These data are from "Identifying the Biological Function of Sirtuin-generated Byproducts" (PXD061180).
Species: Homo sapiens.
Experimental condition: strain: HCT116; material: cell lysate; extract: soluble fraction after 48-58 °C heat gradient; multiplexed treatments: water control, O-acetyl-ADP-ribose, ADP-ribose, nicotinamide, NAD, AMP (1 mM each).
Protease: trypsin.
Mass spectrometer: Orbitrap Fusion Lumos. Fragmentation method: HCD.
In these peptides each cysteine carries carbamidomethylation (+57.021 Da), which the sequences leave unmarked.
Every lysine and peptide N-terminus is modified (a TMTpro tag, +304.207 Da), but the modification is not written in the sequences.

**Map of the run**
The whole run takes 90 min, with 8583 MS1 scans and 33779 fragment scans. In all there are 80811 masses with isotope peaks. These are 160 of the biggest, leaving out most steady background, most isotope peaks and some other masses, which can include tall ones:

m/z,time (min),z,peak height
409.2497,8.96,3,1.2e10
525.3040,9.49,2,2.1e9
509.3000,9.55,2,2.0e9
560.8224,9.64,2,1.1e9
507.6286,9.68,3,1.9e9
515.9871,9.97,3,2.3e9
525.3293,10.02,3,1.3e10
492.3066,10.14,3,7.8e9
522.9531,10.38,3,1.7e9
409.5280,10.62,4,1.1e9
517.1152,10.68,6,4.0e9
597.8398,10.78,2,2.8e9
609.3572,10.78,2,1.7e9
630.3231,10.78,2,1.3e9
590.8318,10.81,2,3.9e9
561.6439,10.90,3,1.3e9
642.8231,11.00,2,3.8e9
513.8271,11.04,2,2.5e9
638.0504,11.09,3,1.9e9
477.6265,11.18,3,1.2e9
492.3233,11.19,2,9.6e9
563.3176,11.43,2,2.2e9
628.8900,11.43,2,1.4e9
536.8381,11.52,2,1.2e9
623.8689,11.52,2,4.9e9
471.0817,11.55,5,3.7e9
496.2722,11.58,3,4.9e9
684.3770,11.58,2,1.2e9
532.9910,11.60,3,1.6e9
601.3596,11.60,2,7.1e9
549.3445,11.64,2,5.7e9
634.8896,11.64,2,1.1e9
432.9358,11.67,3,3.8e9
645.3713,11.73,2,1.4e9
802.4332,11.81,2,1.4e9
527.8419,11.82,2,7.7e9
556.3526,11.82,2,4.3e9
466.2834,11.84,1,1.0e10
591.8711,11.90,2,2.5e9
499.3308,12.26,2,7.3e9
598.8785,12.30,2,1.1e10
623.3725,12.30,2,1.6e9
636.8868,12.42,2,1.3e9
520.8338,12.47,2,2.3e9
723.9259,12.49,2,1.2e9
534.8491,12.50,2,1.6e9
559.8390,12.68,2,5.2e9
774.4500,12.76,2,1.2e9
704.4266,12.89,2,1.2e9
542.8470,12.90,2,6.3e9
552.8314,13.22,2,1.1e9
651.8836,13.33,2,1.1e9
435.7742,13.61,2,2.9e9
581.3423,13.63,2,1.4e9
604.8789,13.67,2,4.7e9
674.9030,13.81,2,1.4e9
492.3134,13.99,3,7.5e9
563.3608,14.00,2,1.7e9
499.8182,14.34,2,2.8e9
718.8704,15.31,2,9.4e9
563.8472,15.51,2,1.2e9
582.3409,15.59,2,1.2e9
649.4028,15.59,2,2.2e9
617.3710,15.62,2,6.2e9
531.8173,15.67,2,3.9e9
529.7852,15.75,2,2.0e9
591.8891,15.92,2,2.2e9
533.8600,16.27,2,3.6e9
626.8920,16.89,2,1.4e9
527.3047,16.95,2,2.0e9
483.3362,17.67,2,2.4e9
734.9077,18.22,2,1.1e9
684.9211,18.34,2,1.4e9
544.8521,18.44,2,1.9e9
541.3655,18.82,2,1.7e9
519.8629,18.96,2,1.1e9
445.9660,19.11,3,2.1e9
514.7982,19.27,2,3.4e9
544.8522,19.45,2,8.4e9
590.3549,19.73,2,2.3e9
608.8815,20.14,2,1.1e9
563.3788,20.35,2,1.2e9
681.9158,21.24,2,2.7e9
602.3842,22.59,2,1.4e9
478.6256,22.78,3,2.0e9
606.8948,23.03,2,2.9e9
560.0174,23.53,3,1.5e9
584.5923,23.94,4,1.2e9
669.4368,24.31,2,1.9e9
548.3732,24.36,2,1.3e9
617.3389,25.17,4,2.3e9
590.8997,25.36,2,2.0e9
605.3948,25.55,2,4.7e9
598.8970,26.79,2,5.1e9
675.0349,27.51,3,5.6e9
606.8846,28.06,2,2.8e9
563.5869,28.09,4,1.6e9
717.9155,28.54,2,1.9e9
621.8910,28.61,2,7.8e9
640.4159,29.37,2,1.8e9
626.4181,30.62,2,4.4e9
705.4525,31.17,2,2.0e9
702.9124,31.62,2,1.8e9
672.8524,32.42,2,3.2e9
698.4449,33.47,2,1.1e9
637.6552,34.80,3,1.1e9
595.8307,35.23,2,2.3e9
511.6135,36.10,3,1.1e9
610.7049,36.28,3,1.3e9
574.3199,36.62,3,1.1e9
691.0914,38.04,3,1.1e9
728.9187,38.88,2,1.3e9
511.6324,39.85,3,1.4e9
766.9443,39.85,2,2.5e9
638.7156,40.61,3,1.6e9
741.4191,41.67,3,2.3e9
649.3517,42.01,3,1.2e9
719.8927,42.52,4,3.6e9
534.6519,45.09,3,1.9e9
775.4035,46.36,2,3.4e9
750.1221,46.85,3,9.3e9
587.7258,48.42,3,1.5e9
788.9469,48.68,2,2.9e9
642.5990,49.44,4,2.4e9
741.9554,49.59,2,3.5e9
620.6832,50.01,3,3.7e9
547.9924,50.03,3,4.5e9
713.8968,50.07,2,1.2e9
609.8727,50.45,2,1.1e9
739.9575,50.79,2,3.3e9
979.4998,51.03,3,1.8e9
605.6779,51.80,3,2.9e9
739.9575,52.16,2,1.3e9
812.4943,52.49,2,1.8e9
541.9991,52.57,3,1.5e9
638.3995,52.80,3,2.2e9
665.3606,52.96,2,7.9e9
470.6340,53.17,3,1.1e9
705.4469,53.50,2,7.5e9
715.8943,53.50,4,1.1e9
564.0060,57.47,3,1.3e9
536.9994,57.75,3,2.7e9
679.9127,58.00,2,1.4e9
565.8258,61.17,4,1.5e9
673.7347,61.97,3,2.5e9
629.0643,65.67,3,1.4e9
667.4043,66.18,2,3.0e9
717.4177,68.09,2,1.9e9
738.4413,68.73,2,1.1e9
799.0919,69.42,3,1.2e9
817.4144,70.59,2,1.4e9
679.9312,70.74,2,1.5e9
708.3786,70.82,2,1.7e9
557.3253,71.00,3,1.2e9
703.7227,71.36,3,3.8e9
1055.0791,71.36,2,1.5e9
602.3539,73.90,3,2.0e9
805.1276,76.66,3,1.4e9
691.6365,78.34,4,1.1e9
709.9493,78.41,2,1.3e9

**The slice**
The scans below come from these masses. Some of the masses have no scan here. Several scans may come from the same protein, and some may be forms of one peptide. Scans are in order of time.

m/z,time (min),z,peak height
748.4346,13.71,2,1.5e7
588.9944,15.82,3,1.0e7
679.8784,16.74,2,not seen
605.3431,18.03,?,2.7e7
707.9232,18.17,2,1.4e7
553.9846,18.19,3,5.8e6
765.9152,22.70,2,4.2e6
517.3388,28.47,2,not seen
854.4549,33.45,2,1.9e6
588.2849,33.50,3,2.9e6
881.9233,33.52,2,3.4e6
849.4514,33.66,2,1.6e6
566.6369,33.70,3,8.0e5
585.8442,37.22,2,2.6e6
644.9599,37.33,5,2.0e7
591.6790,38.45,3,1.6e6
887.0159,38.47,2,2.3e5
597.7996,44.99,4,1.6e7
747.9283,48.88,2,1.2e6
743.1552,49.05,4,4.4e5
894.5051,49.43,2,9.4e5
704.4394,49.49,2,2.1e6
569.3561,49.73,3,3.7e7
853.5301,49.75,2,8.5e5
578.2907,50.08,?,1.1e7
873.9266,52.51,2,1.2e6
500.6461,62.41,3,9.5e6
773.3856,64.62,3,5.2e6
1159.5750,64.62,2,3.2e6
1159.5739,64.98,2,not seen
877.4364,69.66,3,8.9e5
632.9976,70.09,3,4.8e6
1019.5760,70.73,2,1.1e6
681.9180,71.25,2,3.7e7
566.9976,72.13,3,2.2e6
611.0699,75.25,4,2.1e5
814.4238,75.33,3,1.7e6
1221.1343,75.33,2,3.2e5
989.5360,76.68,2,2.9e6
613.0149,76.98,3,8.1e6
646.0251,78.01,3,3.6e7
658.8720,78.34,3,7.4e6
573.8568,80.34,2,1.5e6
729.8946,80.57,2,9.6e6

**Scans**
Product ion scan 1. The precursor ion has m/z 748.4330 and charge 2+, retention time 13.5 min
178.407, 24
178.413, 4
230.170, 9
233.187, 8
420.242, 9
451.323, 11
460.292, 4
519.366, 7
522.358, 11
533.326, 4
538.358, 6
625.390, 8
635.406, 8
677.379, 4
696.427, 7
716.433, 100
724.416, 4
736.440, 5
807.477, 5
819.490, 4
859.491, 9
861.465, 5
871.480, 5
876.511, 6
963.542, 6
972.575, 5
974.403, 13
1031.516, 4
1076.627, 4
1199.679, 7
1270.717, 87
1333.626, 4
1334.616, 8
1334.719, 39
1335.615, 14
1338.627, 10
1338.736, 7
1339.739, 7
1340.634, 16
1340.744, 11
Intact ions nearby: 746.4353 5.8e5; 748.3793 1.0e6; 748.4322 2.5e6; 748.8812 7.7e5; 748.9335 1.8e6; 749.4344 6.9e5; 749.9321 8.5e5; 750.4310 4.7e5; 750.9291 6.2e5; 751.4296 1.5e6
Identified fragments:
- b1, 420.242
- y1, 451.323
- b2, 533.326
- y2, 538.358
- y3, 635.406
- b4, 677.379
- y5, 819.490
- y6-NH3, 859.491
- b6, 861.465
- y6, 876.511
- y7, 963.542
- y8, 1076.627
What it could be:
- DISGPSPSK, 0.99
Protein: Methylthioribulose-1-phosphate dehydratase (APIP, Q96GX9)

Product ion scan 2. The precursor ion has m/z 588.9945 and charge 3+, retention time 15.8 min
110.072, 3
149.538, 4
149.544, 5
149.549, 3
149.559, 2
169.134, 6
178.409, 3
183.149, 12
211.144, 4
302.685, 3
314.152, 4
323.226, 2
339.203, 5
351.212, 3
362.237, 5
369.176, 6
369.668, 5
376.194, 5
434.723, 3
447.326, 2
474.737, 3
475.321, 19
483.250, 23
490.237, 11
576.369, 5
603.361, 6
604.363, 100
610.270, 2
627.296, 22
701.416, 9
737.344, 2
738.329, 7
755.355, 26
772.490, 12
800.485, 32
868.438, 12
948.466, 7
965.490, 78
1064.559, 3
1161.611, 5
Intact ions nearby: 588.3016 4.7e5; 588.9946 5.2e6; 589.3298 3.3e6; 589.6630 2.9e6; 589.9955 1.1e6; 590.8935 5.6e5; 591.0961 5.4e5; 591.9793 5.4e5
Identified fragments:
- imm H, 110.072
- PI-CO internal, 183.149
- PI internal, 211.144
- y6^2, 314.152
- PIQ internal, 339.203
- b1, 362.237
- y7-H2O^2, 369.176
- y7-NH3^2, 369.668
- y4, 376.194
- y8^2, 434.723
- a2, 447.326
- y9-NH3^2, 474.737
- b2, 475.321
- y9^2, 483.250
- y5, 490.237
- a3, 576.369
- b3, 604.363
- y6-NH3, 610.270
- y6, 627.296
- b4, 701.416
- y7-H2O, 737.344
- y7-NH3, 738.329
- y7, 755.355
- a5, 772.490
- b5, 800.485
- y8, 868.438
- y9-NH3, 948.466
- y9, 965.490
- y10, 1064.559
- y11, 1161.611
What it could be:
- GLEPVPIQHNGGSR, 0.99
Protein: Isoform 2 of BRCA2 and CDKN1A-interacting protein (BCCIP, Q9P287-2)

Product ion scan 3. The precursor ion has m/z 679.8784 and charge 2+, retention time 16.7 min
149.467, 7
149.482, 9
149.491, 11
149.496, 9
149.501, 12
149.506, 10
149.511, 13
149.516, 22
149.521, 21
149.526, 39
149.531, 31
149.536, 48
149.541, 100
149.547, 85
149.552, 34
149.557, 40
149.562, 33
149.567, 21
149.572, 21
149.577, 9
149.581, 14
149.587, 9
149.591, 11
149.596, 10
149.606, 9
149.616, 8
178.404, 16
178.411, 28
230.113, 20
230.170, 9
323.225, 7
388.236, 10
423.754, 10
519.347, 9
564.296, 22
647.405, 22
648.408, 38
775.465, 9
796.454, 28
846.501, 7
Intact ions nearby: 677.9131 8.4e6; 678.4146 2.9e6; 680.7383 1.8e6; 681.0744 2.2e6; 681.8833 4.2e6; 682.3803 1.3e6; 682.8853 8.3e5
Identified fragments: nothing assigned
What it could be: not identified

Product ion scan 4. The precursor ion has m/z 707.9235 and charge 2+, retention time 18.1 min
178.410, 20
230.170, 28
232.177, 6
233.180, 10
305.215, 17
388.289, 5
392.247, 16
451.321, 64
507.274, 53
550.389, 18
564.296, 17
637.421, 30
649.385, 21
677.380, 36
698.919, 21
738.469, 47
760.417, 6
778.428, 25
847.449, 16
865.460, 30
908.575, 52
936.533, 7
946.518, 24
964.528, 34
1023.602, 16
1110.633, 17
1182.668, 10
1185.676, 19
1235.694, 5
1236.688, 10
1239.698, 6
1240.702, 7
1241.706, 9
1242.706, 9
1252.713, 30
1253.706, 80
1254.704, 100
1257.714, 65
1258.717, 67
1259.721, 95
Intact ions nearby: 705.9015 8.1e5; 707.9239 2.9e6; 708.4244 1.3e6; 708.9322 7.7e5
Identified fragments:
- cleaved tag, 305.215
- b1, 392.247
- y1, 451.321
- b2, 507.274
- y2, 550.389
- b3, 564.296
- y3, 637.421
- a4, 649.385
- b4, 677.380
- p-H2O^2, 698.919
- y4, 738.469
- b5-H2O, 760.417
- b5, 778.428
- b6-H2O, 847.449
- b6, 865.460
- y6, 908.575
- a7, 936.533
- b7-H2O, 946.518
- b7, 964.528
- y7, 1023.602
What it could be:
- SDGITSVK, 0.99
Protein: Asparagine synthetase [glutamine-hydrolyzing] (ASNS, P08243)

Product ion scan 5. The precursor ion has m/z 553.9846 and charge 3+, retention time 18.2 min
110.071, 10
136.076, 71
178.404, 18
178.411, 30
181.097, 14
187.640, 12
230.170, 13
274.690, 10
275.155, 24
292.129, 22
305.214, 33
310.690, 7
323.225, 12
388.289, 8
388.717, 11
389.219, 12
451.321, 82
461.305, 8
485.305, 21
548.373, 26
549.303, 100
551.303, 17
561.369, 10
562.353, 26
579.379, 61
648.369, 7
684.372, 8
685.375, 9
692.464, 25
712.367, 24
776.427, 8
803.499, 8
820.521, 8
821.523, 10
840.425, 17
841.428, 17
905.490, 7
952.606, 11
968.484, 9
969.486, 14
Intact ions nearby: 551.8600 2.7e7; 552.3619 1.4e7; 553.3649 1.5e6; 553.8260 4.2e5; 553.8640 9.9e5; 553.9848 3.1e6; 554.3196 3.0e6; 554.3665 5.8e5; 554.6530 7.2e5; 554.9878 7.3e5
Identified fragments:
- imm Y, 136.076
- YQ internal, 292.129
- cleaved tag, 305.214
- y1, 451.321
- b2-CH4SO, 485.305
- b2, 549.303
- y2-H2O, 561.369
- y2-NH3, 562.353
- y2, 579.379
- b3-CH4SO, 648.369
- a3, 684.372
- y3, 692.464
- b3, 712.367
- b4-CH4SO, 776.427
- y4-NH3, 803.499
- y4, 820.521
- b4, 840.425
- b4 13C, 841.428
- b5, 968.484
What it could be:
- PM[Oxidation]YQQLQK, 0.95
Protein: Isoform 2 of BRCA2 and CDKN1A-interacting protein (BCCIP, Q9P287-2) (or a close relative)

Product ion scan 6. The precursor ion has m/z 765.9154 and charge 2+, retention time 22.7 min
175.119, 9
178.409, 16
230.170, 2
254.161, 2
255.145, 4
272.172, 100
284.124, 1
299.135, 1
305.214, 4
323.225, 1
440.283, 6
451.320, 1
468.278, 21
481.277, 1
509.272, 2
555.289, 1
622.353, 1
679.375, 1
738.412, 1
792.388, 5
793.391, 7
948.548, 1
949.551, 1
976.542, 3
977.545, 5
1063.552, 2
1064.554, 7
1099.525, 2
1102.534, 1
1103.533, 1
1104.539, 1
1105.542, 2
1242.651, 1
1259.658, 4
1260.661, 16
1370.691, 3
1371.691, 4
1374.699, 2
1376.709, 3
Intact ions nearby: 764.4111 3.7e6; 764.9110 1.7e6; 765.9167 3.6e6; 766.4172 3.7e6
Identified fragments:
- y1, 175.119
- y2-H2O, 254.161
- y2-NH3, 255.145
- y2, 272.172
- PAD internal, 284.124
- PGGS internal, 299.135
- cleaved tag, 305.214
- a1, 440.283
- b1, 468.278
- PGGSPI internal, 509.272
- y5, 555.289
- b3, 622.353
- b4, 679.375
- a7, 948.548
- b7, 976.542
- y11, 1063.552
- b10, 1259.658
What it could be:
- YPGGSPIPADPR, 0.99
Protein: Uncharacterized protein KIAA1671 (KIAA1671, Q9BY89)

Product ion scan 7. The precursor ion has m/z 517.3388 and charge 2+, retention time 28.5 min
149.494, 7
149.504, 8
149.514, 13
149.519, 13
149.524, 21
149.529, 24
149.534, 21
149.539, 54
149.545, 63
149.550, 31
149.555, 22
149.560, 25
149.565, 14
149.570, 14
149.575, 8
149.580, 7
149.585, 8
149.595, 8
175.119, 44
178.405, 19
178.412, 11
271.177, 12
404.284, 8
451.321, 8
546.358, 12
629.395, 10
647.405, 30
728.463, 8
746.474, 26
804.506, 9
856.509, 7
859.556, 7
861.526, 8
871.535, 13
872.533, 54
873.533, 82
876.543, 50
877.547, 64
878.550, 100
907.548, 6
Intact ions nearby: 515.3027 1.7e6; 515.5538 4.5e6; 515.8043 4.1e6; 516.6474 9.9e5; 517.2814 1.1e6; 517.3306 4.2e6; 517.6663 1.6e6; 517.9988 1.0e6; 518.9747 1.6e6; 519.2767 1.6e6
Identified fragments:
- y1, 175.119
- y2-NH3, 271.177
- b3, 546.358
- b4-H2O, 629.395
- b4, 647.405
- b5-H2O, 728.463
- b5, 746.474
- b6, 859.556
What it could be:
- GLATVIR, 0.95
Protein: Staphylococcal nuclease domain-containing protein 1 (SND1, Q7KZF4)

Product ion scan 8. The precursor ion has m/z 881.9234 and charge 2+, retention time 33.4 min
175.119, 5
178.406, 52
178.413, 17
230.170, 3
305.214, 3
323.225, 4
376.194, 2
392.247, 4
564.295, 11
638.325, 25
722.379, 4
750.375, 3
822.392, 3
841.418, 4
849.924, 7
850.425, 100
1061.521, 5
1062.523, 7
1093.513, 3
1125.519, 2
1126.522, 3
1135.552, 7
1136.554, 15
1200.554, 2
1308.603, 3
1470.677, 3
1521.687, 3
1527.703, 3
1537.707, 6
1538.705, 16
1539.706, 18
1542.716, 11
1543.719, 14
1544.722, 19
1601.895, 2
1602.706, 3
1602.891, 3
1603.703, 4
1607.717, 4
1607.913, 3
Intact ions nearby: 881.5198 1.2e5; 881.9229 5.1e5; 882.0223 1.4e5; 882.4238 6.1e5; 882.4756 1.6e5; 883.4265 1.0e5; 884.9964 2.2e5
Identified fragments:
- y1, 175.119
- cleaved tag, 305.214
- y3, 376.194
- b1, 392.247
- b3, 564.295
- y5, 638.325
- a4, 722.379
- b4, 750.375
- p-CH4SO^2, 849.924
- b7-CH4SO, 1061.521
- b7, 1125.519
- b7 13C, 1126.522
- y9-CH4SO, 1135.552
What it could be:
- SGDWM[Oxidation]IDYVSNR, 0.90
Protein: Glycogen debranching enzyme (AGL, P35573)

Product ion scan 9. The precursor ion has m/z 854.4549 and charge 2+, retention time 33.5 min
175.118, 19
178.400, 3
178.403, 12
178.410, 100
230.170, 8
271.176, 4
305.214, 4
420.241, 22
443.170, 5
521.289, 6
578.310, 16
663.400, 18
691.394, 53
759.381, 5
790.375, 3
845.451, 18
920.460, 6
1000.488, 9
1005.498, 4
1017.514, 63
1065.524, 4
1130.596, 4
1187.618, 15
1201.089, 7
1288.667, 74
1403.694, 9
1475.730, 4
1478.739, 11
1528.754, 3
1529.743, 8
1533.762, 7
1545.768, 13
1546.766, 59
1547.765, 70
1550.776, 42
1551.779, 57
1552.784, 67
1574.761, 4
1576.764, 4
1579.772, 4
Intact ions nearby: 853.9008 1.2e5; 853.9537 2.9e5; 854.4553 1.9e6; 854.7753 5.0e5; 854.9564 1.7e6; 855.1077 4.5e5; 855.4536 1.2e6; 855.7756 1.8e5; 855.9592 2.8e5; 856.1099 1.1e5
Identified fragments:
- y1, 175.118
- y2-NH3, 271.176
- cleaved tag, 305.214
- b1, 420.241
- PGCQ internal, 443.170
- b2, 521.289
- b3, 578.310
- a4, 663.400
- b4, 691.394
- p-H2O^2, 845.451
- y8, 920.460
- y9-NH3, 1000.488
- b7, 1005.498
- y9, 1017.514
- y10, 1130.596
- y11, 1187.618
- y12, 1288.667
What it could be:
- DTGLPGCQSSLLR, 0.99
Protein: Transcription factor 12 (TCF12, Q99081)

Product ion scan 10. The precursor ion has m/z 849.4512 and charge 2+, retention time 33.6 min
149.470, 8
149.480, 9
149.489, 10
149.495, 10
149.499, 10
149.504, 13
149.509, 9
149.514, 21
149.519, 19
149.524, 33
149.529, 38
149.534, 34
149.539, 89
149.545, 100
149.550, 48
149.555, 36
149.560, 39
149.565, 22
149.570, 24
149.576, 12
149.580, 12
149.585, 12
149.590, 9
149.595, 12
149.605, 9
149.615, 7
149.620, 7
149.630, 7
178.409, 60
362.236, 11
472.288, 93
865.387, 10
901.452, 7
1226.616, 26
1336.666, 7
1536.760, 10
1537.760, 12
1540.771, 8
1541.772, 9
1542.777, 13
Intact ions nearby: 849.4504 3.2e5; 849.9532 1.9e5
Identified fragments:
- b1, 362.236
- y4, 472.288
- b6, 901.452
- b9, 1226.616
- y12, 1336.666
What it could be:
- GPPQGCPLDPLSR, 0.90
Protein: Uncharacterized protein KIAA1671 (KIAA1671, Q9BY89)

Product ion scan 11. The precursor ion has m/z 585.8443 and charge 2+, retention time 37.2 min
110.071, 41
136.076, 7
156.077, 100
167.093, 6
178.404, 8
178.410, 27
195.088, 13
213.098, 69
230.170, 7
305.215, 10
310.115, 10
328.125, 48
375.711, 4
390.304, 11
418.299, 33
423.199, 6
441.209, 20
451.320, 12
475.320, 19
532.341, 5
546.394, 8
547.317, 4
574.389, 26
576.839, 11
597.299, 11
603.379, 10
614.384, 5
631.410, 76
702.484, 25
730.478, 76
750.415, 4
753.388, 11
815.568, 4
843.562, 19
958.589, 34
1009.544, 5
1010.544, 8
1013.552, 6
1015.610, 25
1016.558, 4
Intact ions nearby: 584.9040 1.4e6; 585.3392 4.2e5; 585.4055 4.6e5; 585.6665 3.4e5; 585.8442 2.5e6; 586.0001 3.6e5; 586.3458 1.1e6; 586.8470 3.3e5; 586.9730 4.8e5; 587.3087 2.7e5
Identified fragments:
- imm H, 110.071
- y1, 156.077
- y2-H2O, 195.088
- y2, 213.098
- cleaved tag, 305.215
- y3-H2O, 310.115
- y3, 328.125
- a1, 390.304
- b1, 418.299
- y4-H2O, 423.199
- y4, 441.209
- b2, 475.320
- a3, 546.394
- b3, 574.389
- p-H2O^2, 576.839
- y6, 597.299
- b4, 631.410
- a5, 702.484
- b5, 730.478
- y8, 753.388
- a6, 815.568
- b6, 843.562
- b7, 958.589
- b8, 1015.610
What it could be:
- IGVGVIDGH, 0.99
Protein: Kelch-like ECH-associated protein 1 (KEAP1, Q14145)

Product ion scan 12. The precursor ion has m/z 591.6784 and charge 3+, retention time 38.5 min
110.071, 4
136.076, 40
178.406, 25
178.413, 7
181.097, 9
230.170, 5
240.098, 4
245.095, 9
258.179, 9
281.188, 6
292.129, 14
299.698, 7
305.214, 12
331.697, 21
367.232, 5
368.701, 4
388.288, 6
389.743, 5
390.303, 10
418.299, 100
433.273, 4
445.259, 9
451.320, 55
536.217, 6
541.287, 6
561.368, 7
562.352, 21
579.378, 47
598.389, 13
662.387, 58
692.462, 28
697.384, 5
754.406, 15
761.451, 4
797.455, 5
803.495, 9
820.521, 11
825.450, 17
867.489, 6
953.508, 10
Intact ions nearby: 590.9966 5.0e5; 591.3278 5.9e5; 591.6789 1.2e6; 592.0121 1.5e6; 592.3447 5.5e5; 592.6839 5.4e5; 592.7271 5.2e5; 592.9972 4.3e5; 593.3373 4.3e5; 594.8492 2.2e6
Against scan 5, this peptide measures about 113.08 Da heavier. The peaks in common include scan 5's y1, y2, y3 and y4. Shifted by that mass: scan 5's b2 to 662.387 (b3 here), b3 to 825.450 (b4 here), b4 to 953.508 (b5 here).
Identified fragments:
- imm Y, 136.076
- PM[Oxidation] internal, 245.095
- YQ internal, 292.129
- cleaved tag, 305.214
- a1, 390.303
- b1, 418.299
- y1, 451.320
- PM[Oxidation]YQ internal, 536.217
- y2-H2O, 561.368
- y2-NH3, 562.352
- y2, 579.378
- b3-CH4SO, 598.389
- b3, 662.387
- y3, 692.462
- b4-CH4SO, 761.451
- a4, 797.455
- y4-NH3, 803.495
- y4, 820.521
- b4, 825.450
- b5, 953.508
What it could be:
- LPM[Oxidation]YQQLQK, 0.98
Protein: Isoform 2 of BRCA2 and CDKN1A-interacting protein (BCCIP, Q9P287-2) (or a close relative)

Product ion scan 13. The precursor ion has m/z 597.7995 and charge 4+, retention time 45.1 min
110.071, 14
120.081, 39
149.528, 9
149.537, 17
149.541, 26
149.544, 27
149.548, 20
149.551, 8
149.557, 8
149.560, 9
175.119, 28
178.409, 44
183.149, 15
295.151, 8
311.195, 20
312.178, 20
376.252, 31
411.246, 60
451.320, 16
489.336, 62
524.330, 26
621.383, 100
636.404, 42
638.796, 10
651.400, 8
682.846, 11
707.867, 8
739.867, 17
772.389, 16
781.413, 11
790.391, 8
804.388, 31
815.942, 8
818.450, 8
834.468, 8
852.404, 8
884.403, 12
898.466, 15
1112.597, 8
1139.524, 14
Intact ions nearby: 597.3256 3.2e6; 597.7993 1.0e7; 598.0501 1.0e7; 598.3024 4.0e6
Identified fragments:
- imm H, 110.071
- imm F, 120.081
- y1, 175.119
- y2-NH3, 295.151
- y5^2, 311.195
- y2, 312.178
- b1, 376.252
- y3, 411.246
- b2, 489.336
- y4, 524.330
- y5, 621.383
- b3, 636.404
- y10^2, 638.796
- b9^2, 682.846
- b10^2, 739.867
- y6, 781.413
- b11^2, 804.388
- b5-CH4SO, 834.468
- b12^2, 884.403
- b5, 898.466
- b7, 1112.597
- y9, 1139.524
What it could be:
- ALFM[Oxidation]DITHDNECPIVHR, 0.99
Protein: Glycogen debranching enzyme (AGL, P35573)

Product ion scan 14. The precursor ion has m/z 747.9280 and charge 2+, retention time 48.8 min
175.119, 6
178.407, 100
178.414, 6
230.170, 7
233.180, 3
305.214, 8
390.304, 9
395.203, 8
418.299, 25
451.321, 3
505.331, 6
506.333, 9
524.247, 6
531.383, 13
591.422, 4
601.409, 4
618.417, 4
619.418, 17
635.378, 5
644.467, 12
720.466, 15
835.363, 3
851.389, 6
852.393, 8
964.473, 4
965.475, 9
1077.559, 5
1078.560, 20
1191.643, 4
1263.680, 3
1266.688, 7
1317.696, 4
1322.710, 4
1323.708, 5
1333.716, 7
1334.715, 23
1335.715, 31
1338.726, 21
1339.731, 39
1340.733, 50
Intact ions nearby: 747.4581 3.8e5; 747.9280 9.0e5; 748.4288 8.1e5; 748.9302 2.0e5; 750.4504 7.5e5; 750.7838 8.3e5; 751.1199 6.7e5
Identified fragments:
- y1, 175.119
- cleaved tag, 305.214
- a1, 390.304
- y3, 395.203
- b1, 418.299
- y4, 524.247
- b2, 531.383
- b3, 644.467
- y7, 851.389
- y8, 964.473
- y9, 1077.559
What it could be:
- IILPTEEGYR, 0.99
Protein: rRNA N(6)-adenosine-methyltransferase ZCCHC4 (ZCCHC4, Q9H5U6)

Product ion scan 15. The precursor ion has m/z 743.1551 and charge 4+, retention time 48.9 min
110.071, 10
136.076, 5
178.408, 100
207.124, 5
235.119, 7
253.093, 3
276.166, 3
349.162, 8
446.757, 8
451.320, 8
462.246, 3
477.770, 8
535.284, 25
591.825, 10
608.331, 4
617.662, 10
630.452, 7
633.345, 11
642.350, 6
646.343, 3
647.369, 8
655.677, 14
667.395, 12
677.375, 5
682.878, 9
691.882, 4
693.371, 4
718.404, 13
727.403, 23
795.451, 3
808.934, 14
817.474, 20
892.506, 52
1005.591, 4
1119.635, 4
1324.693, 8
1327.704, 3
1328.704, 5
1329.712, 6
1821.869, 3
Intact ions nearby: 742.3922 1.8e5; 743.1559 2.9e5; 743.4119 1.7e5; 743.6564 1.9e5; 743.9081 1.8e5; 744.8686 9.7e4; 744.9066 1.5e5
Identified fragments:
- imm H, 110.071
- imm Y, 136.076
- PH-CO internal, 207.124
- PH internal, 235.119
- HD internal, 253.093
- PHN internal, 349.162
- y5^2, 446.757
- y1, 451.320
- PHNI internal, 462.246
- b6^2, 477.770
- b7^2, 535.284
- b8^2, 591.825
- b14^3, 617.662
- b9-H2O^2, 633.345
- b9^2, 642.350
- b3, 647.369
- b15^3, 655.677
- y3, 667.395
- y9^2, 677.375
- b10-H2O^2, 682.878
- b10^2, 691.882
- b16^3, 693.371
- b4, 718.404
- b11^2, 727.403
- y4, 795.451
- b12^2, 808.934
- b5, 817.474
- y5, 892.506
- y6, 1005.591
- y7, 1119.635
What it could be:
- NLDAVHDITVAYPHNIPQSEK, 0.99
Protein: Lysocardiolipin acyltransferase 1 (LCLAT1, Q6UWP7)

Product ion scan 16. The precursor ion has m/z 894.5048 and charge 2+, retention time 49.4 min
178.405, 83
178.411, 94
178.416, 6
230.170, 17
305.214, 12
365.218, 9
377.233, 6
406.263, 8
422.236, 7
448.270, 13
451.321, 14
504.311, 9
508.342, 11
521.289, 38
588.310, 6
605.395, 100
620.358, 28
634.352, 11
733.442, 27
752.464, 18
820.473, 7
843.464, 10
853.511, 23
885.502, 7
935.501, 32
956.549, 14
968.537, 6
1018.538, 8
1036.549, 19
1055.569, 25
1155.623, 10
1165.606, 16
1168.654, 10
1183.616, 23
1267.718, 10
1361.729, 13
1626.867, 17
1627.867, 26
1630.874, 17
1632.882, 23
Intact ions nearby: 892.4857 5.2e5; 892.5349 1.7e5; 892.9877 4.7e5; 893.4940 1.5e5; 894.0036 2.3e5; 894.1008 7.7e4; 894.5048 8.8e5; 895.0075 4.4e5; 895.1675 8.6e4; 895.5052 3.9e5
Identified fragments:
- cleaved tag, 305.214
- b1, 406.263
- y1, 451.321
- y2, 508.342
- b2, 521.289
- y3, 605.395
- b3, 620.358
- b4, 733.442
- y4, 752.464
- b5, 820.473
- y5, 853.511
- p-H2O^2, 885.502
- b6, 935.501
- y6, 968.537
- b7-H2O, 1018.538
- b7, 1036.549
- y7, 1055.569
- a8, 1155.623
- b8-H2O, 1165.606
- y8, 1168.654
- b8, 1183.616
- y9, 1267.718
What it could be:
- TDVISDTFPGK, 0.99
Protein: Uncharacterized protein KIAA1671 (KIAA1671, Q9BY89)

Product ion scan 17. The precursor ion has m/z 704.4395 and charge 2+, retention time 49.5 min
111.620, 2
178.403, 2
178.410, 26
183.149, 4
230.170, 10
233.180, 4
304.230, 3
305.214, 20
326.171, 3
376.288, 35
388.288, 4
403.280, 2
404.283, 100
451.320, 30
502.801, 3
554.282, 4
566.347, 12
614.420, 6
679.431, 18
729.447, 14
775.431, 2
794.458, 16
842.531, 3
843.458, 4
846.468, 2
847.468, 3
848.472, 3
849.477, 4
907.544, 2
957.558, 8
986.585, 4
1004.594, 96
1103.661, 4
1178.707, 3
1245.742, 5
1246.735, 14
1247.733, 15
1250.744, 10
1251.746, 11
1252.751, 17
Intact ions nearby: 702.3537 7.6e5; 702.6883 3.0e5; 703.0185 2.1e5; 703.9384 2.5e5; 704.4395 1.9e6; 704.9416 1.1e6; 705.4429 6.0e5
Identified fragments:
- cleaved tag, 305.214
- PID internal, 326.171
- a1, 376.288
- b1, 404.283
- y1, 451.320
- y6^2, 502.801
- PIDID internal, 554.282
- y2, 566.347
- b3, 614.420
- y3, 679.431
- b4, 729.447
- y4, 794.458
- b5, 842.531
- y5, 907.544
- b6, 957.558
- y6-H2O, 986.585
- y6, 1004.594
What it could be:
- VPIDIDK, 0.99
Protein: Nucleobindin-2 (NUCB2, P80303)

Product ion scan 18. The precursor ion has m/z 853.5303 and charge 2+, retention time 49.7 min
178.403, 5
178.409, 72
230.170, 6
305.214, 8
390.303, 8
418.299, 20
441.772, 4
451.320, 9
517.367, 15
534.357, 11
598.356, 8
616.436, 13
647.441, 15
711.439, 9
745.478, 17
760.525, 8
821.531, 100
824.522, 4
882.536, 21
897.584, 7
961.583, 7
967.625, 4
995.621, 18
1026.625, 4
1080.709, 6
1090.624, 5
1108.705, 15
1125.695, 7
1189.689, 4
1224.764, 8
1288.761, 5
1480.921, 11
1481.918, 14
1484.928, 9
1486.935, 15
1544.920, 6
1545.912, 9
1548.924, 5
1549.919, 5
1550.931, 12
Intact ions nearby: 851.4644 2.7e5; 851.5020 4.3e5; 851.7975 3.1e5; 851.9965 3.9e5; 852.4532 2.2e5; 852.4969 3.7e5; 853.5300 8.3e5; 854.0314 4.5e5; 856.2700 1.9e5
Identified fragments:
- cleaved tag, 305.214
- a1, 390.303
- b1, 418.299
- b5^2, 441.772
- y1, 451.320
- b2, 517.367
- y2-CH4SO, 534.357
- y2, 598.356
- b3, 616.436
- y3-CH4SO, 647.441
- y3, 711.439
- b4, 745.478
- y4-CH4SO, 760.525
- p-CH4SO^2, 821.531
- y4, 824.522
- b5, 882.536
- y5-CH4SO, 897.584
- y5, 961.583
- a6, 967.625
- b6, 995.621
- y6-CH4SO, 1026.625
- a7, 1080.709
- y6, 1090.624
- b7, 1108.705
- y7-CH4SO, 1125.695
- y7, 1189.689
- y8-CH4SO, 1224.764
- y8, 1288.761
What it could be:
- IVVEHIIM[Oxidation]K, 0.99
Protein: Transmembrane protein 33 (TMEM33, P57088)

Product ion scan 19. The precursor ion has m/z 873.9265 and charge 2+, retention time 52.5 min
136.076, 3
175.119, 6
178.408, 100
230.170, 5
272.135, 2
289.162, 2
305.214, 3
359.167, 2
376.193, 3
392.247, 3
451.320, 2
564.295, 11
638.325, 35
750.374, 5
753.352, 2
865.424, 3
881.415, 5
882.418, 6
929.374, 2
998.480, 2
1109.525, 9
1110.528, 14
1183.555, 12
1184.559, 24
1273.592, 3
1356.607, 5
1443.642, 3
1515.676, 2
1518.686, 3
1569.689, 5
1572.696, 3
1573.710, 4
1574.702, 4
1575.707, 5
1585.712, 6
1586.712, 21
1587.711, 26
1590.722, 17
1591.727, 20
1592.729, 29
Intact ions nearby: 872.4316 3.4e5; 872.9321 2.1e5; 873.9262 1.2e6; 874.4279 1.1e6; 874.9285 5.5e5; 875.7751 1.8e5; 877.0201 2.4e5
Compared with scan 8, the neutral mass is about 15.99 Da lighter. Recurring here: that scan's b1, b3, b4, y1, y3 and y5. Shifted by that mass: that scan's b7 to 1109.525.
Identified fragments:
- imm Y, 136.076
- y1, 175.119
- y2-NH3, 272.135
- y2, 289.162
- cleaved tag, 305.214
- y3-NH3, 359.167
- y3, 376.193
- b1, 392.247
- b3, 564.295
- y5, 638.325
- b4, 750.374
- y6, 753.352
- b5, 881.415
- b7, 1109.525
- y9, 1183.555
What it could be:
- SGDWMIDYVSNR, 0.99
Protein: Glycogen debranching enzyme (AGL, P35573)

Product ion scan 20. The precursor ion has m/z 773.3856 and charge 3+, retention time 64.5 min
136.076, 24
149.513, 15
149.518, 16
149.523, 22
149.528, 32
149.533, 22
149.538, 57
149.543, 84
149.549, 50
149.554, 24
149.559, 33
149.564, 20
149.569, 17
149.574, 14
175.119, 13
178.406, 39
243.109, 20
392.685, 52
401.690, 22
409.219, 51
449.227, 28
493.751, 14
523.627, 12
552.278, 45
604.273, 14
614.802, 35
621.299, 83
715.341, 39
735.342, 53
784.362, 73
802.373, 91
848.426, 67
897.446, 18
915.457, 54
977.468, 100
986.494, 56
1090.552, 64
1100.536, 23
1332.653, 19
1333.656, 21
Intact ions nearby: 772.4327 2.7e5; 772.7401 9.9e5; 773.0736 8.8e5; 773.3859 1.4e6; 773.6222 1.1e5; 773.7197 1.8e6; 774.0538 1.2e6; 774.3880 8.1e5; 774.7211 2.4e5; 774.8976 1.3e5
Identified fragments:
- imm Y, 136.076
- y1, 175.119
- NQ internal, 243.109
- y3, 409.219
- b2, 552.278
- y5-NH3, 604.273
- y5, 621.299
- b3, 715.341
- y6, 735.342
- b4-H2O, 784.362
- b4, 802.373
- y7, 848.426
- b5-H2O, 897.446
- b5, 915.457
- y8, 977.468
- b6, 986.494
- y9, 1090.552
- b7, 1100.536
- y11, 1332.653
- y11 13C, 1333.656
What it could be:
- SCYSLANQLELNPDFSR, 0.99
Protein: Glycogen debranching enzyme (AGL, P35573)

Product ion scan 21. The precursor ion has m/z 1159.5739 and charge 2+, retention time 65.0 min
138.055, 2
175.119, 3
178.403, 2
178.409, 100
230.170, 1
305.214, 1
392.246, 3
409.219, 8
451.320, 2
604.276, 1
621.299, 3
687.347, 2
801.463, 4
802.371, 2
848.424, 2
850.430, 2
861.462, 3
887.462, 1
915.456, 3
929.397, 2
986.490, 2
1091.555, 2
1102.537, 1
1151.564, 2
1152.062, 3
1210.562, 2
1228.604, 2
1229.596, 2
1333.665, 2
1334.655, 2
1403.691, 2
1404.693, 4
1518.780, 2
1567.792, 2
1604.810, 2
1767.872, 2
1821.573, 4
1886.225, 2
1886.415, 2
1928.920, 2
Same neutral mass as scan 20, in a different charge state. Recurring here: scan 20's b4, b5, b6, y1, y3, y5 and y7.
Identified fragments:
- y1, 175.119
- cleaved tag, 305.214
- b1, 392.246
- y3, 409.219
- y5-NH3, 604.276
- y5, 621.299
- a3, 687.347
- b4, 802.371
- y7, 848.424
- a5, 887.462
- b5, 915.456
- b6, 986.490
- b8, 1228.604
- y12, 1403.691
What it could be:
- SCYSLANQLELNPDFSR, 0.99
Protein: Glycogen debranching enzyme (AGL, P35573)

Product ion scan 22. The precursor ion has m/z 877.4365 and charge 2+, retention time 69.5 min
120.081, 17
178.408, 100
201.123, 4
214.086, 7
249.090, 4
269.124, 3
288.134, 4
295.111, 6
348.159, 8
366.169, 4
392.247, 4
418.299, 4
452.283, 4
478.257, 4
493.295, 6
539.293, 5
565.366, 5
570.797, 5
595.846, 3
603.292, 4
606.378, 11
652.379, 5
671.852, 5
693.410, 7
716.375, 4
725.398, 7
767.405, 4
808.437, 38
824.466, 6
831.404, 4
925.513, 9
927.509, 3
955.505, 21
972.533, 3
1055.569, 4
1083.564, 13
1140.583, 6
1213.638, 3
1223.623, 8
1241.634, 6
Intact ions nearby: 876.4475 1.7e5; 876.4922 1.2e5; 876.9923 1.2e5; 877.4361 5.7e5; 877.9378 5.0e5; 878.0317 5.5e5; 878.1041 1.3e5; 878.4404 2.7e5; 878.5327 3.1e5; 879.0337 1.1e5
Identified fragments:
- imm F, 120.081
- y2-H2O, 201.123
- M[Oxidation]T internal, 249.090
- FM[Oxidation] internal, 295.111
- y3-H2O, 348.159
- y3, 366.169
- b1, 392.247
- b2, 493.295
- b3, 606.378
- b4, 693.410
- b5, 808.437
- a6, 927.509
- b6, 955.505
- a7, 1055.569
- b7, 1083.564
- b8, 1140.583
- a9, 1213.638
- b9-H2O, 1223.623
- b9, 1241.634
What it could be:
- STLSDFQGTFM[Oxidation]TV, 0.99
Protein: Isoform 2 of BRCA2 and CDKN1A-interacting protein (BCCIP, Q9P287-2)

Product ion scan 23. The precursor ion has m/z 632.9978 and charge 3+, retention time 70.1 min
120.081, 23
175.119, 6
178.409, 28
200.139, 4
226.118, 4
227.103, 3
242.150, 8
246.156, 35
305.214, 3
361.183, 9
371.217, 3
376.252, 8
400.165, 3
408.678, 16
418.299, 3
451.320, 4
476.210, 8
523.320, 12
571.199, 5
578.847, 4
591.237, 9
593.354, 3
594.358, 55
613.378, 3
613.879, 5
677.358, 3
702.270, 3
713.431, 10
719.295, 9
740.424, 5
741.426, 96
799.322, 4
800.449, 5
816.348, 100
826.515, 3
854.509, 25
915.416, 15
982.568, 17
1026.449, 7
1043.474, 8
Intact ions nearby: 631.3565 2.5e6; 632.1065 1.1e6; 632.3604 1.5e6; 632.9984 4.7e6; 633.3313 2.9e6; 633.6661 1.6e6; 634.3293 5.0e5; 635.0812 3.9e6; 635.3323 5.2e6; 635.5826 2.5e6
Identified fragments:
- imm F, 120.081
- y1, 175.119
- PQ internal, 226.118
- IQ internal, 242.150
- y2, 246.156
- cleaved tag, 305.214
- y3, 361.183
- b1, 376.252
- y7-NH3^2, 400.165
- y7^2, 408.678
- y4, 476.210
- b2, 523.320
- PQDDD internal, 571.199
- y5, 591.237
- b3, 594.358
- y6-NH3, 702.270
- a4, 713.431
- y6, 719.295
- b4, 741.426
- y7-NH3, 799.322
- y7, 816.348
- a5, 826.515
- b5, 854.509
- y8, 915.416
- b6, 982.568
- y9-NH3, 1026.449
- y9, 1043.474
What it could be:
- AFAFIQVPQDDDAR, 0.99
Protein: Staphylococcal nuclease domain-containing protein 1 (SND1, Q7KZF4)

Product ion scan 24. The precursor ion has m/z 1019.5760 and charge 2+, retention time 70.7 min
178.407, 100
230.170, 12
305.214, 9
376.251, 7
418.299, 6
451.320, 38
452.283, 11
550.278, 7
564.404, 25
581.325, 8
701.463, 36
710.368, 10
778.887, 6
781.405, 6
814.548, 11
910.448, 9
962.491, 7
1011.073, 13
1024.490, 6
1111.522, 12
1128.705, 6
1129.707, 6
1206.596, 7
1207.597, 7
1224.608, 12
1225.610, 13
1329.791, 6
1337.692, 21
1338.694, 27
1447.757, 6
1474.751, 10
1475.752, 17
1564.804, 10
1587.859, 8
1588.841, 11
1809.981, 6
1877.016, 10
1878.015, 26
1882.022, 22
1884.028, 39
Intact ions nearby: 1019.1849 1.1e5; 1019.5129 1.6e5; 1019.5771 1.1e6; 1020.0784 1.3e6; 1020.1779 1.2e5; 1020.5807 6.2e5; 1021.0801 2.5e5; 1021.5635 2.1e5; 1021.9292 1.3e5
Identified fragments:
- cleaved tag, 305.214
- y1, 451.320
- b1, 452.283
- y2, 564.404
- b2, 581.325
- y3, 701.463
- b3, 710.368
- b4, 781.405
- y4, 814.548
- b5, 910.448
- b6, 1024.490
- b7, 1111.522
- y7, 1128.705
- y7 13C, 1129.707
- b8-H2O, 1206.596
- b8-H2O 13C, 1207.597
- b8, 1224.608
- b8 13C, 1225.610
- b9, 1337.692
- b9 13C, 1338.694
- b10, 1474.751
What it could be:
- FEEAENSLLHLK, 0.99
Protein: Serum paraoxonase/arylesterase 2 (PON2, Q15165)

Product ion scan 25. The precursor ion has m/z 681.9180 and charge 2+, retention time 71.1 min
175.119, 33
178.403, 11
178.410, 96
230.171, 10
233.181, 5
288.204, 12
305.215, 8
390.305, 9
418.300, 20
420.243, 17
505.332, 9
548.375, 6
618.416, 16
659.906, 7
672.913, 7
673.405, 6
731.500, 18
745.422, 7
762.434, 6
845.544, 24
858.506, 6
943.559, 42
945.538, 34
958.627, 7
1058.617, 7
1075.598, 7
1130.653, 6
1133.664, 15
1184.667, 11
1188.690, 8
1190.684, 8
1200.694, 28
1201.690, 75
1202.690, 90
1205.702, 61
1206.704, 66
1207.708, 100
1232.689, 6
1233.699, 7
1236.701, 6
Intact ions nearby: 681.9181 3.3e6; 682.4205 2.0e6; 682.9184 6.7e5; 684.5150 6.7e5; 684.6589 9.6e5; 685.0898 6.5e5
Identified fragments:
- y1, 175.119
- cleaved tag, 305.215
- a1, 390.305
- b1, 418.300
- b2, 505.332
- b3, 618.416
- p-H2O^2, 672.913
- p-NH3^2, 673.405
- b4, 731.500
- y6, 745.422
- b5, 845.544
- y7, 858.506
- y8, 945.538
- b6, 958.627
What it could be:
- ISLLNLTER, 0.99
Protein: Isoform 2 of BRCA2 and CDKN1A-interacting protein (BCCIP, Q9P287-2) (or a close relative)

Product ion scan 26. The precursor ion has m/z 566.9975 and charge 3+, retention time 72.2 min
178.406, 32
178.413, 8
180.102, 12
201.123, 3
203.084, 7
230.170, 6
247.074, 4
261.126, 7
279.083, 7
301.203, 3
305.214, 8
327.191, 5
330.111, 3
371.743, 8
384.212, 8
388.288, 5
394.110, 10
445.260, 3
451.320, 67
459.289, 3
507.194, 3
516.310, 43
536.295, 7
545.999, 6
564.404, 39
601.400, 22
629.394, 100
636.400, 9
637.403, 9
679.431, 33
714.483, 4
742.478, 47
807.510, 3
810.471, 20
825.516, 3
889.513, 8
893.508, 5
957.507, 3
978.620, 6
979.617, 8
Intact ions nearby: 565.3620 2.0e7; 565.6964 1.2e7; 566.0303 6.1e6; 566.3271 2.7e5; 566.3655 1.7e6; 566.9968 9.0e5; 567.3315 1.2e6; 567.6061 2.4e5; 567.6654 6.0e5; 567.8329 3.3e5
Identified fragments:
- MD internal, 247.074
- LM[Oxidation] internal, 261.126
- M[Oxidation]M internal, 279.083
- cleaved tag, 305.214
- M[Oxidation]MD internal, 394.110
- y1, 451.320
- b2, 459.289
- LM[Oxidation]MD internal, 507.194
- b3, 516.310
- y2, 564.404
- a4, 601.400
- b4, 629.394
- y3, 679.431
- a5, 714.483
- b5, 742.478
- y4, 810.471
- b6-CH4SO, 825.516
- b6, 889.513
- y5-CH4SO, 893.508
- y5, 957.507
What it could be:
- PGGILM[Oxidation]MDLK, 0.99
Protein: Serum paraoxonase/arylesterase 2 (PON2, Q15165)

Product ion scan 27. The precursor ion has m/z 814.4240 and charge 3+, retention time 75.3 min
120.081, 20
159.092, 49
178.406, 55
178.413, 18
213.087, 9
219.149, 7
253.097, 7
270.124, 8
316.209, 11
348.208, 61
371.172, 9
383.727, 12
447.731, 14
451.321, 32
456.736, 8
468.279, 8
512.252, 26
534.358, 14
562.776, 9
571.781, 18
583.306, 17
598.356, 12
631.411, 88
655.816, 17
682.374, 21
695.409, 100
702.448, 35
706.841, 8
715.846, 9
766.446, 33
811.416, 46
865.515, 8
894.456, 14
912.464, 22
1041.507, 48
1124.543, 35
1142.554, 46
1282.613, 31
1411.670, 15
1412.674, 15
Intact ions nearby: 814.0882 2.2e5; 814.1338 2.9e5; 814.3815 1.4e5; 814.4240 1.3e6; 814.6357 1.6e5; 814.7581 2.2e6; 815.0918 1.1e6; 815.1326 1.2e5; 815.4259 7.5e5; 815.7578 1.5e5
Identified fragments:
- imm F, 120.081
- imm W, 159.092
- y3-CH4SO^2, 316.209
- y3^2, 348.208
- y4^2, 383.727
- y1, 451.321
- b1, 468.279
- y2-CH4SO, 534.358
- b2, 583.306
- y2, 598.356
- y3-CH4SO, 631.411
- b3, 682.374
- y3, 695.409
- y4-CH4SO, 702.448
- y4, 766.446
- b4, 811.416
- y5, 865.515
- b5-H2O, 894.456
- b5, 912.464
- b6, 1041.507
- b7-H2O, 1124.543
- b7, 1142.554
- b9-H2O, 1411.670
- b9-H2O 13C, 1412.674
What it could be:
- YDVETETWTFVAPM[Oxidation]K, 0.99
Protein: Kelch-like ECH-associated protein 1 (KEAP1, Q14145)

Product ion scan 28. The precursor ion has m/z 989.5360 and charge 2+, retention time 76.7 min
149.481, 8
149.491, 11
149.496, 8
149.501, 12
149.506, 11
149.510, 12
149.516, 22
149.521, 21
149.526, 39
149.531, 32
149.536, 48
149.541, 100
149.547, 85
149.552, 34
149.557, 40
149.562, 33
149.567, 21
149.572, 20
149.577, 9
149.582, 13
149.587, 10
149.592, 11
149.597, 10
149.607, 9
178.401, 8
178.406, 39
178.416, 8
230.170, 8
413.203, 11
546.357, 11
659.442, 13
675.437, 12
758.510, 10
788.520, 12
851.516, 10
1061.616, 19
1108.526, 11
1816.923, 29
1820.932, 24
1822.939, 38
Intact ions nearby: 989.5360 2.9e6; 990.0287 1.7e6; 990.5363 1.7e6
Identified fragments:
- b7, 1108.526
What it could be:
- GTQCVEQ[Deamidated]IQELVLR, 0.35
- GTQ[Deamidated]CVEQIQELVLR, 0.15
These differ only in where the modification sits.
Protein: Isoform 2 of BRCA2 and CDKN1A-interacting protein (BCCIP, Q9P287-2) (or a close relative), if the peptide is right

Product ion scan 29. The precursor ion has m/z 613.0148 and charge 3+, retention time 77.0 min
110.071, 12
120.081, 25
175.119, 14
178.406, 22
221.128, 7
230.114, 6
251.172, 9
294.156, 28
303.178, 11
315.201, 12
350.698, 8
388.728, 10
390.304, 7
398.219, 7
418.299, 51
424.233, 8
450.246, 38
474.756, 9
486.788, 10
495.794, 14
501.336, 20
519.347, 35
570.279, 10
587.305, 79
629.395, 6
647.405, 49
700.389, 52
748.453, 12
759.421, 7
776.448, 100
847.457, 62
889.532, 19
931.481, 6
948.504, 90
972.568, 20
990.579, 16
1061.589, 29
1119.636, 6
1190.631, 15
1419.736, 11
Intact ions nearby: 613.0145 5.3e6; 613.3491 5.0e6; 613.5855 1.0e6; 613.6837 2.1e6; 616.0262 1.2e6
Identified fragments:
- imm H, 110.071
- imm F, 120.081
- y1, 175.119
- TQ internal, 230.114
- y4^2, 294.156
- y2, 303.178
- y5^2, 350.698
- a1, 390.304
- FLH internal, 398.219
- b1, 418.299
- y6^2, 424.233
- y3, 450.246
- y7^2, 474.756
- b2-H2O, 501.336
- b2, 519.347
- y4-NH3, 570.279
- y4, 587.305
- b3-H2O, 629.395
- b3, 647.405
- y5, 700.389
- a4, 748.453
- b4-NH3, 759.421
- b4, 776.448
- y6, 847.457
- b5, 889.532
- y7-NH3, 931.481
- y7, 948.504
- b6-H2O, 972.568
- b6, 990.579
- y8, 1061.589
- b7-H2O, 1119.636
- y9, 1190.631
- y11, 1419.736
What it could be:
- ITQELTFLHFQR, 0.99
Protein: FAST kinase domain-containing protein 1, mitochondrial (FASTKD1, Q53R41)

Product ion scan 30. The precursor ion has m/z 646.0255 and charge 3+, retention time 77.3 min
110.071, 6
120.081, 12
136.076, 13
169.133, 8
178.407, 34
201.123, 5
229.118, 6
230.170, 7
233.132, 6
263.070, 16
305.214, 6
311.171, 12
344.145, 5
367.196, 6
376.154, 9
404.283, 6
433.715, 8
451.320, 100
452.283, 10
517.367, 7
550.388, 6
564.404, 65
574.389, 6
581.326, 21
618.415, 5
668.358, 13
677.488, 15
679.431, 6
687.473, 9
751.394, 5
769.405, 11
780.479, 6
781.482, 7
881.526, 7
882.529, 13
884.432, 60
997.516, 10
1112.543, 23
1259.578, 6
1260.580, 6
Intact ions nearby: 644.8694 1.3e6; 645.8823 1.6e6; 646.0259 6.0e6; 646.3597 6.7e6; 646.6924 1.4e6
Identified fragments:
- imm F, 120.081
- DL-CO internal, 201.123
- DL internal, 229.118
- DM[Oxidation] internal, 263.070
- cleaved tag, 305.214
- DLD internal, 344.145
- LDM[Oxidation] internal, 376.154
- y1, 451.320
- b1, 452.283
- y2, 564.404
- b2, 581.326
- b3, 668.358
- y3, 677.488
- b4-H2O, 751.394
- b4, 769.405
- b5, 884.432
- b6, 997.516
- b7, 1112.543
- b8, 1259.578
- b8 13C, 1260.580
What it could be:
- FESTDLDM[Oxidation]LIK, 0.99
Protein: Nucleobindin-2 (NUCB2, P80303)

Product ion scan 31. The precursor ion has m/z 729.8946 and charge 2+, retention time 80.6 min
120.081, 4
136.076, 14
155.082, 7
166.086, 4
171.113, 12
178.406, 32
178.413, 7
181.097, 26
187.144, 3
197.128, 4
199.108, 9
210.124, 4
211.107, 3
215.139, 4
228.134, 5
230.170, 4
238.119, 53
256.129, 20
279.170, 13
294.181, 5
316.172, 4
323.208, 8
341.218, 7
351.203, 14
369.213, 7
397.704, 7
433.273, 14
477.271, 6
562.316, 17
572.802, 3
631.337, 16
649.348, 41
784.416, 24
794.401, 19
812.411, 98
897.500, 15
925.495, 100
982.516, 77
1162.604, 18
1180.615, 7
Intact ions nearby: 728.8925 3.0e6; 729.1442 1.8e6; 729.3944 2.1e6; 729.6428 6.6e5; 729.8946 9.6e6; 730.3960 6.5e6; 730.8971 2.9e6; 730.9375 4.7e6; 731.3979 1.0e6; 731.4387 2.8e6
Identified fragments:
- imm F, 120.081
- imm Y, 136.076
- GP internal, 155.082
- y1, 166.086
- LG internal, 171.113
- PT-H2O internal, 181.097
- TL-CO internal, 187.144
- TL-H2O internal, 197.128
- PT internal, 199.108
- TL internal, 215.139
- GPT-H2O internal, 238.119
- GPT internal, 256.129
- y2, 279.170
- LGPT internal, 369.213
- b1, 433.273
- y4, 477.271
- b2, 562.316
- b3-H2O, 631.337
- b3, 649.348
- a4, 784.416
- b4-H2O, 794.401
- b4, 812.411
- a5, 897.500
- b5, 925.495
- b6, 982.516
- b8-H2O, 1162.604
- b8, 1180.615
What it could be:
- QESYLGPTLF, 0.99
Protein: sn-1-specific diacylglycerol lipase ABHD11 (ABHD11, Q8NFV4)

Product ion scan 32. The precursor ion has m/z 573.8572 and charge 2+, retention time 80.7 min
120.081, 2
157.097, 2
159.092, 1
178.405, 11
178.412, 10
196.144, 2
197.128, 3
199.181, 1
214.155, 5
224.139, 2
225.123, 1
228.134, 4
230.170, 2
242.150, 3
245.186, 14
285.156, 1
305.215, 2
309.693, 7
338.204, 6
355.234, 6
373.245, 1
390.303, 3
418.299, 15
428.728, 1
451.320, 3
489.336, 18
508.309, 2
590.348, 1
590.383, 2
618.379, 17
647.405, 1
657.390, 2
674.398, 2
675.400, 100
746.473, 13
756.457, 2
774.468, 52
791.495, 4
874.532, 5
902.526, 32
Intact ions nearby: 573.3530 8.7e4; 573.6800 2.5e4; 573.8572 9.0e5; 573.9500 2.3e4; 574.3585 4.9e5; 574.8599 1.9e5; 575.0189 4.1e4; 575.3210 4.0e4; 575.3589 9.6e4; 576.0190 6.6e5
Identified fragments:
- GV internal, 157.097
- QL-CO internal, 214.155
- VQ internal, 228.134
- QL internal, 242.150
- y2, 245.186
- GVQ internal, 285.156
- cleaved tag, 305.215
- y3-H2O, 355.234
- y3, 373.245
- a1, 390.303
- b1, 418.299
- b2, 489.336
- a3, 590.383
- b3, 618.379
- a4, 647.405
- b4-H2O, 657.390
- b4, 675.400
- a5, 746.473
- b5-H2O, 756.457
- b5, 774.468
- a6, 874.532
- b6, 902.526
What it could be:
- LAEGVQLL, 0.99
Protein: WD repeat-containing protein 11 (WDR11, Q9BZH6)

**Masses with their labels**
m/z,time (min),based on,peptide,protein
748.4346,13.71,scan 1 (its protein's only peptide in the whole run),DISGPSPSK,APIP (rests on one peptide)
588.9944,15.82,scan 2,GLEPVPIQHNGGSR,BCCIP
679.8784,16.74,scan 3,unassigned,-
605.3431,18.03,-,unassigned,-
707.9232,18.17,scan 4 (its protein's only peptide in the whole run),SDGITSVK,ASNS (rests on one peptide)
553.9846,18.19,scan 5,PM[Oxidation]YQQLQK,BCCIP (or a close relative)
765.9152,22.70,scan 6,YPGGSPIPADPR,KIAA1671
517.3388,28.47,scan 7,GLATVIR,SND1
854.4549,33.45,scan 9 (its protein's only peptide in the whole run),DTGLPGCQSSLLR,TCF12 (rests on one peptide)
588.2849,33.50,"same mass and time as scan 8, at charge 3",SGDWM[Oxidation]IDYVSNR,AGL
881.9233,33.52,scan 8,SGDWM[Oxidation]IDYVSNR,AGL
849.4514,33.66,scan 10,GPPQGCPLDPLSR,KIAA1671
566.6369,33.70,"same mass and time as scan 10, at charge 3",GPPQGCPLDPLSR,KIAA1671
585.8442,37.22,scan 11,IGVGVIDGH,KEAP1
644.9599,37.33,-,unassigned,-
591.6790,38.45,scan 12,LPM[Oxidation]YQQLQK,BCCIP (or a close relative)
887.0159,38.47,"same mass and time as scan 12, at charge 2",LPM[Oxidation]YQQLQK,BCCIP (or a close relative)
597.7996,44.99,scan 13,ALFM[Oxidation]DITHDNECPIVHR,AGL
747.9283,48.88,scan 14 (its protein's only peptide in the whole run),IILPTEEGYR,ZCCHC4 (rests on one peptide)
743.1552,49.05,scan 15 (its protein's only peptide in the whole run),NLDAVHDITVAYPHNIPQSEK,LCLAT1 (rests on one peptide)
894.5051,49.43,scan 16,TDVISDTFPGK,KIAA1671
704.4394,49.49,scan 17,VPIDIDK,NUCB2
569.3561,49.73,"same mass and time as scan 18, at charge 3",IVVEHIIM[Oxidation]K,TMEM33
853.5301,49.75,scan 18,IVVEHIIM[Oxidation]K,TMEM33
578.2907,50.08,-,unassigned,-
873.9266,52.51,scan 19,SGDWMIDYVSNR,AGL
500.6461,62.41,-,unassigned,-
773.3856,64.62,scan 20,SCYSLANQLELNPDFSR,AGL
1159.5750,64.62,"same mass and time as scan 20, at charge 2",SCYSLANQLELNPDFSR,AGL
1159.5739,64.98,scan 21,SCYSLANQLELNPDFSR,AGL
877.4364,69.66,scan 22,STLSDFQGTFM[Oxidation]TV,BCCIP
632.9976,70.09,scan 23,AFAFIQVPQDDDAR,SND1
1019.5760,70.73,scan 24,FEEAENSLLHLK,PON2
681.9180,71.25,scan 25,ISLLNLTER,BCCIP (or a close relative)
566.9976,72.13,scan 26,PGGILM[Oxidation]MDLK,PON2
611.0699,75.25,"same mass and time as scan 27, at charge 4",YDVETETWTFVAPM[Oxidation]K,KEAP1
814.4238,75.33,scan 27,YDVETETWTFVAPM[Oxidation]K,KEAP1
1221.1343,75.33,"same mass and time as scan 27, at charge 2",YDVETETWTFVAPM[Oxidation]K,KEAP1
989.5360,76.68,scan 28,GTQCVEQ[Deamidated]IQELVLR (only a guess),"BCCIP (or a close relative), if the peptide is right"
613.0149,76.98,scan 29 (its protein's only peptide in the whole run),ITQELTFLHFQR,FASTKD1 (rests on one peptide)
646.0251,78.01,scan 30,FESTDLDM[Oxidation]LIK,NUCB2
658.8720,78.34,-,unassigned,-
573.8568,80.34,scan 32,LAEGVQLL,WDR11
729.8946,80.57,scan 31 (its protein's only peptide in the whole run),QESYLGPTLF,ABHD11 (rests on one peptide)

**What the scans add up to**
- Scans 2, 5, 12, 22 and 25: 5 peptides of Isoform 2 of BRCA2 and CDKN1A-interacting protein (BCCIP, Q9P287-2). These scans cover residues 128-136, 193-201, 274-287 and 305-317 of its 322 residues. 3 of the peptides could also come from a close relative. Scan 28 may belong here too.
- Scans 6, 10 and 16: 3 peptides of Uncharacterized protein KIAA1671 (KIAA1671, Q9BY89). These scans cover residues 877-889, 1179-1189 and 1308-1319 of its 1806 residues.
- Scans 7 and 23: 2 peptides of Staphylococcal nuclease domain-containing protein 1 (SND1, Q7KZF4). These scans cover residues 458-464 and 797-810 of its 910 residues.
- Scans 8, 13, 19, 20 and 21: 3 peptides of Glycogen debranching enzyme (AGL, P35573). These scans cover residues 171-187, 619-635 and 962-973 of its 1532 residues.
- Scans 11 and 27: 2 peptides of Kelch-like ECH-associated protein 1 (KEAP1, Q14145). These scans cover residues 416-424 and 537-551 of its 624 residues.
- Scans 17 and 30: 2 peptides of Nucleobindin-2 (NUCB2, P80303). These scans cover residues 25-31 and 150-160 of its 420 residues.
- Scans 24 and 26: 2 peptides of Serum paraoxonase/arylesterase 2 (PON2, Q15165). These scans cover residues 82-91 and 145-156 of its 354 residues.